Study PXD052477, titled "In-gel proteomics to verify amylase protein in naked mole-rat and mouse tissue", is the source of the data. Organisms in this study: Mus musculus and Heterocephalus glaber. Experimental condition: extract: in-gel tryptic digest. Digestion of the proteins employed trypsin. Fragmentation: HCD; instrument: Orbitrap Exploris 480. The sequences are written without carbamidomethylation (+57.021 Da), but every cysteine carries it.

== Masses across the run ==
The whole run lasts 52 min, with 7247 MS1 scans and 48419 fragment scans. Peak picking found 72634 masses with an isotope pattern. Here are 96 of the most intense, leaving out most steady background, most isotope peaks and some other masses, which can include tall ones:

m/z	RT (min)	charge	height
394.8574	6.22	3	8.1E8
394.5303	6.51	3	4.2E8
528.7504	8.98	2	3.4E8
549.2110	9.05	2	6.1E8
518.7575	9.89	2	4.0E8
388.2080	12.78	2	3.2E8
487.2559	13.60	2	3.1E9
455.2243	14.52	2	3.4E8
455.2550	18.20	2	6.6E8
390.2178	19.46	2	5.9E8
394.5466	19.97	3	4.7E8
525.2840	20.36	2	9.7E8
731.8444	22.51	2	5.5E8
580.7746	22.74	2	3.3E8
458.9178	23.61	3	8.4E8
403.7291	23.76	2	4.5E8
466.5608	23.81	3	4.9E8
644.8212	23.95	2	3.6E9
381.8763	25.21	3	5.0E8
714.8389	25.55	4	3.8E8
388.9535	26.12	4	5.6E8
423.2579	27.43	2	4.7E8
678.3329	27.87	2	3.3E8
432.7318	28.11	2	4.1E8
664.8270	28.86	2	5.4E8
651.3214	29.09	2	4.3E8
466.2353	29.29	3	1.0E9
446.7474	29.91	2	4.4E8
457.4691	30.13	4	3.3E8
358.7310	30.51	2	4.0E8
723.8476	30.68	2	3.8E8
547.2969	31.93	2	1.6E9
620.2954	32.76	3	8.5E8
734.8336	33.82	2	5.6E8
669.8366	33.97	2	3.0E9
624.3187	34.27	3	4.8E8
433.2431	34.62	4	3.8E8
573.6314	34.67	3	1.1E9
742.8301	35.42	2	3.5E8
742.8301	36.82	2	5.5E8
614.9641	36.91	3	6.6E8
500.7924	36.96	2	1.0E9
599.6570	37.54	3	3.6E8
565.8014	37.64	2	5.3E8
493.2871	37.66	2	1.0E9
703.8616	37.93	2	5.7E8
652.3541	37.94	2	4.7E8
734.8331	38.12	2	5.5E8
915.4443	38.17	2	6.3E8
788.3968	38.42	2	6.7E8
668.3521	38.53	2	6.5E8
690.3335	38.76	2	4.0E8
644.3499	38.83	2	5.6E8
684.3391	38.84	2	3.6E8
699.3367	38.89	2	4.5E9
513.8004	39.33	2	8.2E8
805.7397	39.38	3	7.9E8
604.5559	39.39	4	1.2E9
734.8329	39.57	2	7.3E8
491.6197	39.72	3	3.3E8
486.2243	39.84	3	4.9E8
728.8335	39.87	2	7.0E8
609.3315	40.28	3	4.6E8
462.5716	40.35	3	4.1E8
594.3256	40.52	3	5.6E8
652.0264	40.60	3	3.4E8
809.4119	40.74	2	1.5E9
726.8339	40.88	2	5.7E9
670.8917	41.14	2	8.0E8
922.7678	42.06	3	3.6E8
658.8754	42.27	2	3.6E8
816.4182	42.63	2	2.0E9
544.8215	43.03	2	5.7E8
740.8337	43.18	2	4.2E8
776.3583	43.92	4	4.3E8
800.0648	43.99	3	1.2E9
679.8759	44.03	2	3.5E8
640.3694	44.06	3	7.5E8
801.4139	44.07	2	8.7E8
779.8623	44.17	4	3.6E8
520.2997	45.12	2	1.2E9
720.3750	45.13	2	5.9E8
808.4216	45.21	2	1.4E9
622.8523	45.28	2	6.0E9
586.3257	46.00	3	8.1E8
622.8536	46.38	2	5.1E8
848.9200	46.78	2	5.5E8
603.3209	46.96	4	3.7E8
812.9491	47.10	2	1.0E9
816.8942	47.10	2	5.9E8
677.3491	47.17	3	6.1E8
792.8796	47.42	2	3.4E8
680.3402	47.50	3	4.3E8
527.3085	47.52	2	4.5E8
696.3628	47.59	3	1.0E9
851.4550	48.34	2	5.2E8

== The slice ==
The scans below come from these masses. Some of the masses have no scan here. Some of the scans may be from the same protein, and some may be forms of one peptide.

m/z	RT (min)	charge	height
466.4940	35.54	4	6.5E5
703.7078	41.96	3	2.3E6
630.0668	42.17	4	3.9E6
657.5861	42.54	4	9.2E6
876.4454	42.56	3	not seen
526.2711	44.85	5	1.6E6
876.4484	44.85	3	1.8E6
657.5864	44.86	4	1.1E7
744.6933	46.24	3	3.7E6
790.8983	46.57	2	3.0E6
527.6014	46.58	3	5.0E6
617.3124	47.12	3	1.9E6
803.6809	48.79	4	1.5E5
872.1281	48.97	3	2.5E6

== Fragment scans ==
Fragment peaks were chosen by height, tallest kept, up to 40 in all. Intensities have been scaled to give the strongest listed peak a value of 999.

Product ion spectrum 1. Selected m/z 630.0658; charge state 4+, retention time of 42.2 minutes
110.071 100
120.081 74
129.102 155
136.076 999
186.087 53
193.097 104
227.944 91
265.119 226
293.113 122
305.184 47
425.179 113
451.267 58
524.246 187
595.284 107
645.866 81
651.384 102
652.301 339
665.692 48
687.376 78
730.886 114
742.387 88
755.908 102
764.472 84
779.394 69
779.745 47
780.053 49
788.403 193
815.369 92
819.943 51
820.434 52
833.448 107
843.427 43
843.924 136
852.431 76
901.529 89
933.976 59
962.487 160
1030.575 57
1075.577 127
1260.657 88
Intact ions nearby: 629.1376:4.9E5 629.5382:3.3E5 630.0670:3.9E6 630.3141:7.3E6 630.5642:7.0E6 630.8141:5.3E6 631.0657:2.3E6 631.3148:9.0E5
Annotated peaks:
305.184	y3 +GTK
651.384	y6 +AFK
764.472	y7 +L
901.529	y8 +H
451.267	y8^2
1030.575	y9 +E
645.866	y11^2 +FL
755.908	y13^2 +GY
819.943	y15^2 +GA
933.976	y17^2 +NN
665.692	y18^3 +K
742.387	y20^3 +TE
293.113	b2 +YE
129.102	y1-H2O
265.119	a2
186.087	GAG internal
110.071	Imm-H
120.081	Imm-F
136.076	Imm-Y
Potential peptides:
1. YETEKNNGAGYFLEHLAFKGTK	0.99

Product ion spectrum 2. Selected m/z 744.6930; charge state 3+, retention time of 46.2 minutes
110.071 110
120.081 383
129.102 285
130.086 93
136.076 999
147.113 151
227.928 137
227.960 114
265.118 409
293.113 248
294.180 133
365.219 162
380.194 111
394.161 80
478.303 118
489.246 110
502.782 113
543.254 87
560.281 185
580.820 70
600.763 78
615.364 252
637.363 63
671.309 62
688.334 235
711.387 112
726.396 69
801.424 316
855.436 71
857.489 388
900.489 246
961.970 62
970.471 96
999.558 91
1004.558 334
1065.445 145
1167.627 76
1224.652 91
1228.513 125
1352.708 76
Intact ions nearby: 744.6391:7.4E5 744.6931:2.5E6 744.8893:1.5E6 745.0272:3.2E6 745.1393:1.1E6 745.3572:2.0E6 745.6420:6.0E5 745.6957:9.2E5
Annotated peaks:
147.113	y1 +K
294.180	y2 +F
365.219	y3 +A
478.303	y4 +L
615.364	y5 +H
857.489	y7 +LE
1004.558	y8 +F
502.782	y8^2
1167.627	y9 +Y
1224.652	y10 +G
1352.708	y12 +GA
855.436	y15^2 +KNN(deam)
293.113	b2 +YE
394.161	b3 +T
1065.445	b10
1228.513	b11 +Y
129.102	y1-H2O
130.086	y1-NH3
726.396	y6-H2O
961.970	y17-NH3^2
265.118	a2
380.194	LEH internal
110.071	Imm-H
120.081	Imm-F
136.076	Imm-Y
Potential peptides:
1. YETEKNN(deam)GAGYFLEHLAFK	0.80
2. YETEKN(deam)NGAGYFLEHLAFK	0.15
Localization is not certain.

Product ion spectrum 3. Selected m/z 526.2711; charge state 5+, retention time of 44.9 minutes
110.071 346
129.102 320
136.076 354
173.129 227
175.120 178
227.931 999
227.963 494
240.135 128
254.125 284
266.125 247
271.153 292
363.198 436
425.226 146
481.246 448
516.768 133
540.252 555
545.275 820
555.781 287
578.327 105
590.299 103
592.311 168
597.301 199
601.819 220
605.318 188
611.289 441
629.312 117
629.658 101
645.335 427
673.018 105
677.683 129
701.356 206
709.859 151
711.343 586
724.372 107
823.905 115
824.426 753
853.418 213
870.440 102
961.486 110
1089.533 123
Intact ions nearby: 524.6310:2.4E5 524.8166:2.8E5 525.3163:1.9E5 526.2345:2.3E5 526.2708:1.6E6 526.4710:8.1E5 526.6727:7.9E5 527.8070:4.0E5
Annotated peaks:
175.120	y1 +R
363.198	y3 +ST
597.301	y5 +AY
711.343	y6 +N
824.426	y7 +L
961.486	y8 +H
481.246	y8^2
516.768	y9^2 +A
1089.533	y10 +G
545.275	y10^2
601.819	y11^2 +I
645.335	y12^2 +S
709.859	y13^2 +E
823.905	y15^2 +EV
592.311	y16^3 +K
673.018	y18^3 +LE
271.153	b2 +NR
425.226	b4 +PG
540.252	b5 +N(deam)
611.289	b6 +A
724.372	b7 +L
853.418	b8 +E
555.781	b10^2 +KE
605.318	b11^2 +V
677.683	b19^3
701.356	b20^3 +A
254.125	b2-NH3
266.125	GAH internal
110.071	Imm-H
136.076	Imm-Y
Potential peptides:
1. NRPGN(deam)ALEKEVESIGAHLNAYSTR	0.98

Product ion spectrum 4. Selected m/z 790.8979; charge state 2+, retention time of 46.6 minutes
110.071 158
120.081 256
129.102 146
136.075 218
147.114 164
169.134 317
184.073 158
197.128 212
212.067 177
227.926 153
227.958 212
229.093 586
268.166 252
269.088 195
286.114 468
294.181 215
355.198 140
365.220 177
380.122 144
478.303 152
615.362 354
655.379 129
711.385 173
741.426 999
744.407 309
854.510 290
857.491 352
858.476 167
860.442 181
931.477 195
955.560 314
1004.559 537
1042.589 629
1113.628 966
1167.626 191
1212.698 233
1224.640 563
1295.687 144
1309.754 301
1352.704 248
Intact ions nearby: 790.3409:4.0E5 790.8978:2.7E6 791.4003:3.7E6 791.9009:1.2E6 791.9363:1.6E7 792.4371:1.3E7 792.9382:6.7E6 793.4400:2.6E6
Annotated peaks:
147.114	y1 +K
294.181	y2 +F
365.220	y3 +A
478.303	y4 +L
615.362	y5 +H
744.407	y6 +E
857.491	y7 +L
1004.559	y8 +F
1167.626	y9 +Y
1224.640	y10 +G
1295.687	y11 +A
1352.704	y12 +G
229.093	b2 +NN
286.114	b3 +G
129.102	y1-H2O
212.067	b2-NH3
269.088	b3-NH3
110.071	Imm-H
120.081	Imm-F
136.075	Imm-Y
Potential peptides:
1. NNGAGYFLEHLAFK	0.99

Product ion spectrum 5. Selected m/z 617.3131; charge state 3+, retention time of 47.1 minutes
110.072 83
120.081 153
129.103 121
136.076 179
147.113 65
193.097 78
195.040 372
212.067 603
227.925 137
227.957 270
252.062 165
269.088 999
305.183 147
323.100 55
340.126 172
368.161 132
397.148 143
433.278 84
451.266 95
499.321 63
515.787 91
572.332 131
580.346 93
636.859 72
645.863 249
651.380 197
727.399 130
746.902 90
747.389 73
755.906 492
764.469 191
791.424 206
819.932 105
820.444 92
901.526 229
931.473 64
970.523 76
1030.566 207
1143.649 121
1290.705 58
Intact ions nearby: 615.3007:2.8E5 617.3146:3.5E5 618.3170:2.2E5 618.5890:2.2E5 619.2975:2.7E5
Annotated peaks:
147.113	y1 +K
305.183	y3 +GT
433.278	y4 +K
580.346	y5 +F
651.380	y6 +A
764.469	y7 +L
901.526	y8 +H
451.266	y8^2
1030.566	y9 +E
515.787	y9^2
1143.649	y10 +L
572.332	y10^2
1290.705	y11 +F
645.863	y11^2
727.399	y12^2 +Y
755.906	y13^2 +G
791.424	y14^2 +A
819.932	y15^2 +G
212.067	b2 +N(-nh3)N
269.088	b3 +G
340.126	b4 +A
397.148	b5 +G
129.103	y1-H2O
636.859	y11-H2O^2
746.902	y13-H2O^2
747.389	y13-NH3^2
195.040	b2-NH3
252.062	b3-NH3
323.100	b4-NH3
368.161	GYF internal
110.072	Imm-H
120.081	Imm-F
136.076	Imm-Y
Potential peptides:
1. N(-nh3)NGAGYFLEHLAFKGTK	0.35
2. NN(-nh3)GAGYFLEHLAFKGTK	0.35
Localization is not certain.

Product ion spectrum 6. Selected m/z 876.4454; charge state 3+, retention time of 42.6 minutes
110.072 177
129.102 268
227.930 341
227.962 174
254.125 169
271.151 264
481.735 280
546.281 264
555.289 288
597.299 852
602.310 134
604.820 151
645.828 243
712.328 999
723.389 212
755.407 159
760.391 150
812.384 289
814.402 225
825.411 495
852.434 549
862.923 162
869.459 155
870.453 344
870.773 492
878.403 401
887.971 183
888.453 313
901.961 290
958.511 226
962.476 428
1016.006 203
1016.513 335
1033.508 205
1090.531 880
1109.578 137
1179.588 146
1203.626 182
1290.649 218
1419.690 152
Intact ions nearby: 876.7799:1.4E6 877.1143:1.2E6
Annotated peaks:
597.299	y5
712.328	y6 +N(deam)
825.411	y7 +L
962.476	y8 +H
481.735	y8^2
1033.508	y9 +A
1090.531	y10 +G
1203.626	y11 +I
602.310	y11^2
1290.649	y12 +S
645.828	y12^2
1419.690	y13 +E
888.453	y16^2 +KEV
271.151	b2 +NR
723.389	b7
852.434	b8 +E
1109.578	b10 +KE
555.289	b10^2
604.820	b11^2 +V
901.961	b17^2
958.511	b18^2 +L
1016.006	b19^2 +N(deam)
254.125	b2-NH3
546.281	b10-H2O^2
760.391	b14-H2O^2
870.773	parent-NH3^3
110.072	Imm-H
1016.513	b19^2 13C
Potential peptides:
1. NRPGNALEKEVESIGAHLN(deam)AYSTR	0.99

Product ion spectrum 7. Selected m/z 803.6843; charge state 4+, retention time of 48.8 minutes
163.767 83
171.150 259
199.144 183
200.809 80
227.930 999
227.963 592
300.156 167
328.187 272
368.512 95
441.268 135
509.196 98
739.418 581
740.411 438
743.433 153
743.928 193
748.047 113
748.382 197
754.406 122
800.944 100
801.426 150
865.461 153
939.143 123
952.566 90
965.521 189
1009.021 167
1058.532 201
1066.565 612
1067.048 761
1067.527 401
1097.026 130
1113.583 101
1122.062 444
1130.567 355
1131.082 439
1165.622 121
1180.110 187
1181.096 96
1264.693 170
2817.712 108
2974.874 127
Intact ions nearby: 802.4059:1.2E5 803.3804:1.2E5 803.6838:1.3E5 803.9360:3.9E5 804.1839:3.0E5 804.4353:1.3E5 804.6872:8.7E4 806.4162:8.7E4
Annotated peaks:
743.433	y12^2
800.944	y13^2 +D
865.461	y14^2 +E
965.521	y16^2 +SL
1009.021	y17^2 +S
1066.565	y18^2 +N(deam)
1130.567	y19^2 +Q
1180.110	y20^2 +V
199.144	b2 +VV
328.187	b3 +E
441.268	b4 +L
740.411	b7 +LAD
952.566	b9 +IV
1122.062	y19-NH3^2
1264.693	b12-H2O
171.150	a2
300.156	LAD internal
Potential peptides:
1. VVELLADIVQN(deam)SSLEDSQIEKERDVILR	0.50
2. VVELLADIVQ(deam)NSSLEDSQIEKERDVILR	0.40
Localization is not certain.

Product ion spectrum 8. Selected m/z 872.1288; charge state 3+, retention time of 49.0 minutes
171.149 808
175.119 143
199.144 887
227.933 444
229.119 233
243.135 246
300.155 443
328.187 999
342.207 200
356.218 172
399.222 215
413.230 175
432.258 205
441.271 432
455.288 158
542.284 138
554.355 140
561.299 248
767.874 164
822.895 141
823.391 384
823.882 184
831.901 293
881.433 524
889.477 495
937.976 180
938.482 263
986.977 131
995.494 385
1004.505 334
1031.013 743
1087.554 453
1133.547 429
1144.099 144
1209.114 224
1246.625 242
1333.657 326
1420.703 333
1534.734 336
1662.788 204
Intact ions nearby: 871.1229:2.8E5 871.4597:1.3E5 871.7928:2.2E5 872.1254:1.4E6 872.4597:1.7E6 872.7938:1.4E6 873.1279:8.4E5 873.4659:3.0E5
Annotated peaks:
175.119	y1 +R
432.258	y3 +KE
561.299	y4 +E
889.477	y7 +SQI
1004.505	y8 +D
1133.547	y9 +E
1246.625	y10 +L
1333.657	y11 +S
1420.703	y12 +S
1534.734	y13 +N
767.874	y13^2
1662.788	y14 +Q
831.901	y14^2
881.433	y15^2 +V
937.976	y16^2 +I
995.494	y17^2 +D
1031.013	y18^2 +A
1087.554	y19^2 +L
1144.099	y20^2 +L
199.144	b2 +VV
328.187	b3 +E
441.271	b4 +L
554.355	b5 +L
822.895	y14-H2O^2
823.391	y14-NH3^2
986.977	y17-NH3^2
171.149	a2
229.119	VE internal
243.135	EL internal
300.155	LAD internal
356.218	ELL internal
399.222	ADIV internal
455.288	VELL internal
938.482	y16^2 13C
Potential peptides:
1. VVELLADIVQNSSLEDSQIEKER	0.99

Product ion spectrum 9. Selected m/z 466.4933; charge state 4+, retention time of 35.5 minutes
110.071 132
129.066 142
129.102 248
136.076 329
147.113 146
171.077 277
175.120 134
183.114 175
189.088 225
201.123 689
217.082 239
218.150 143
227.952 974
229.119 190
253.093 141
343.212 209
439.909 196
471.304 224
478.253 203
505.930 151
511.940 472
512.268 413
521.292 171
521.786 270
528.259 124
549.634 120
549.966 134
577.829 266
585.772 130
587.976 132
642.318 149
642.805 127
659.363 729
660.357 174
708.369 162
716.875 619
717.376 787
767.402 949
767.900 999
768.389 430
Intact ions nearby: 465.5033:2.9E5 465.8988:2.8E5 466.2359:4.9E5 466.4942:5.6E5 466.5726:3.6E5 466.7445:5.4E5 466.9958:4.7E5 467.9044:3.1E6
Annotated peaks:
175.120	y1 +R
343.212	y3 +AP
471.304	y4 +K
521.292	y8^2
577.829	y9^2 +L
659.363	y10^2 +Y
439.909	y10^3
716.875	y11^2 +D
478.253	y11^3
767.402	y12^2 +T
511.940	y12^3
549.634	y13^3 +L
587.976	y14^3 +D
217.082	b2 +TD
708.369	y11-NH3^2
189.088	a2
201.123	DL-CO internal
229.119	DL internal
110.071	Imm-H
136.076	Imm-Y
549.966	y13^3 13C
717.376	y11^2 13C
767.900	y12^2 13C
Potential peptides:
1. TDLTDYLNRHYKAPR	0.99

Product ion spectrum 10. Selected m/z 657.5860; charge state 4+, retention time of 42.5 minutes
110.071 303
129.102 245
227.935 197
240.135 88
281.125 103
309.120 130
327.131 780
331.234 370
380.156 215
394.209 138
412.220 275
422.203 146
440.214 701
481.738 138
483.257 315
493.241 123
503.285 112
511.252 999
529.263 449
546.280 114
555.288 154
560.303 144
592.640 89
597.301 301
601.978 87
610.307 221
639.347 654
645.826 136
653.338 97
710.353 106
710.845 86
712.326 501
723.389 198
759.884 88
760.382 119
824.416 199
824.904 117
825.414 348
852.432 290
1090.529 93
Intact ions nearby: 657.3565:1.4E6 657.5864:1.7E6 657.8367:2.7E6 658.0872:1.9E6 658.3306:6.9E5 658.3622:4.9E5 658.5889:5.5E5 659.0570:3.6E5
Same neutral mass as scan 6, at another charge and at about the same time. Recurring here: scan 6's b8, b10^2, y5, y6, y7, y8^2, y10 and y12^2.
Annotated peaks:
597.301	y5
712.326	y6 +N(deam)
825.414	y7 +L
481.738	y8^2 +H
1090.529	y10 +GA
645.826	y12^2 +SI
710.353	y13^2 +E
759.884	y14^2 +V
824.416	y15^2 +E
592.640	y16^3 +K
610.307	b6
723.389	b7 +L
852.432	b8 +E
555.288	b10^2 +KE
639.347	b18^3
546.280	b10-H2O^2
653.338	parent-NH3^4
110.071	Imm-H
760.382	y14^2 13C
Potential peptides:
1. NRPGNALEKEVESIGAHLN(deam)AYSTR	0.98

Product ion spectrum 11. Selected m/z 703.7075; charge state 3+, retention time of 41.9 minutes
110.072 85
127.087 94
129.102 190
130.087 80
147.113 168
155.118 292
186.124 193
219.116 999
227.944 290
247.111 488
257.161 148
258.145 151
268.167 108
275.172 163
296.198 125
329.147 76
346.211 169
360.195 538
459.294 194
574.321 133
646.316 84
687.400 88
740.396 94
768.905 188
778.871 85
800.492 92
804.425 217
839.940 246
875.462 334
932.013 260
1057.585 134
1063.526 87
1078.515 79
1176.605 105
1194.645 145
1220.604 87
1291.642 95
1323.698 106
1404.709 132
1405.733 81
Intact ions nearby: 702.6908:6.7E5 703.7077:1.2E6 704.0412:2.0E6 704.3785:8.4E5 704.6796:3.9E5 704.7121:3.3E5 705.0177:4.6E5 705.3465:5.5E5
Annotated peaks:
147.113	y1 +K
275.172	y2 +Q
346.211	y3 +A
459.294	y4 +L
574.321	y5 +D
687.400	y6 +L
800.492	y7 +L
1057.585	y9 +Q(deam)Q
1194.645	y10 +H
1323.698	y11 +E
740.396	y13^2 +GV
768.905	y14^2 +G
804.425	y15^2 +A
839.940	y16^2 +A
875.462	y17^2 +A
932.013	y18^2 +L
247.111	b2 +M(ox)V
360.195	b3 +L
129.102	y1-H2O
130.087	y1-NH3
257.161	y2-H2O
258.145	y2-NH3
1405.733	y12-NH3
296.198	b3-CH4SO
646.316	b13-H2O^2
1404.709	b14-H2O
219.116	a2
110.072	Imm-H
Potential peptides:
1. M(ox)VLAAAGGVEHQ(deam)QLLDLAQK	0.55
2. M(ox)VLAAAGGVEHQQ(deam)LLDLAQK	0.45
Localization is not certain.

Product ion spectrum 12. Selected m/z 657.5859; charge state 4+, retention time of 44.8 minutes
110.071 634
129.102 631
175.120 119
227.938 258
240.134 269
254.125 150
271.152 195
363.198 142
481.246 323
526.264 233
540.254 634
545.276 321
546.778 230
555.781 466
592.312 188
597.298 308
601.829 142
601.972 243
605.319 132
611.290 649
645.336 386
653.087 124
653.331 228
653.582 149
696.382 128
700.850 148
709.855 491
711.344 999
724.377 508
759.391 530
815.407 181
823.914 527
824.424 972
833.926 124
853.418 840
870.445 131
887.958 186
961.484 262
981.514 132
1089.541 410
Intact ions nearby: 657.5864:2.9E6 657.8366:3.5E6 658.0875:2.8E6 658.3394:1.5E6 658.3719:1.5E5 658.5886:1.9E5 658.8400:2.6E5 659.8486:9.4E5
Same neutral mass as scan 3, at another charge and at about the same time. Shared peaks include scan 3's y8, y8^2, y10, y10^2, y12^2, y13^2, y15^2 and y16^3.
Annotated peaks:
175.120	y1 +R
363.198	y3 +ST
526.264	y4 +Y
597.298	y5 +A
711.344	y6 +N
824.424	y7 +L
961.484	y8 +H
481.246	y8^2
1089.541	y10 +GA
545.276	y10^2
645.336	y12^2 +SI
709.855	y13^2 +E
759.391	y14^2 +V
823.914	y15^2 +E
887.958	y16^2 +K
592.312	y16^3
271.152	b2 +NR
540.254	b5 +PGN(deam)
611.290	b6 +A
724.377	b7 +L
853.418	b8 +E
981.514	b9 +K
555.781	b10^2 +E
605.319	b11^2 +V
833.926	b16^2
601.972	b17^3 +H
700.850	y13-H2O^2
815.407	y15-NH3^2
254.125	b2-NH3
546.778	b10-H2O^2
696.382	a7
653.087	parent-H2O^4
653.331	parent-NH3^4
110.071	Imm-H
653.582	parent-NH3^4 13C
Potential peptides:
1. NRPGN(deam)ALEKEVESIGAHLNAYSTR	0.95

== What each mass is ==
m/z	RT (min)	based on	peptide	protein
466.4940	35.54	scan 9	TDLTDYLNRHYKAPR	Uqcrc1
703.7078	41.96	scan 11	M(ox)VLAAAGGVEHQ(deam)QLLDLAQK (site uncertain)	Uqcrc1
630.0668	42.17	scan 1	YETEKNNGAGYFLEHLAFKGTK	Uqcrc1
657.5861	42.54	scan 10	NRPGNALEKEVESIGAHLN(deam)AYSTR	Uqcrc1
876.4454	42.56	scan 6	NRPGNALEKEVESIGAHLN(deam)AYSTR	Uqcrc1
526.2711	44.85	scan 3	NRPGN(deam)ALEKEVESIGAHLNAYSTR	Uqcrc1
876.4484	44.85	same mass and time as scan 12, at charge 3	NRPGN(deam)ALEKEVESIGAHLNAYSTR	Uqcrc1
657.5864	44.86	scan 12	NRPGN(deam)ALEKEVESIGAHLNAYSTR	Uqcrc1
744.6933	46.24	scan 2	YETEKNN(deam)GAGYFLEHLAFK (site uncertain)	Uqcrc1
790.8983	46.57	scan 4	NNGAGYFLEHLAFK	Uqcrc1
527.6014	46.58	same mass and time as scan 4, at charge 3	NNGAGYFLEHLAFK	Uqcrc1
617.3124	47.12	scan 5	N(-nh3)NGAGYFLEHLAFKGTK (only a guess)	Uqcrc1, if the peptide is right
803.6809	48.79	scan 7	VVELLADIVQN(deam)SSLEDSQIEKERDVILR (site uncertain)	Uqcrc1
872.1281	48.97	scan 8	VVELLADIVQNSSLEDSQIEKER	Uqcrc1

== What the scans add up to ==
- Scans 1, 2, 3, 4, 6, 7, 8, 9, 10, 11 and 12: 8 peptides of Cytochrome b-c1 complex subunit 1, mitochondrial (Uqcrc1, Q9CZ13, Mus musculus). These scans cover residues 81-126, 143-170 and 214-248 of its 480 residues. Scan 5 may belong here too.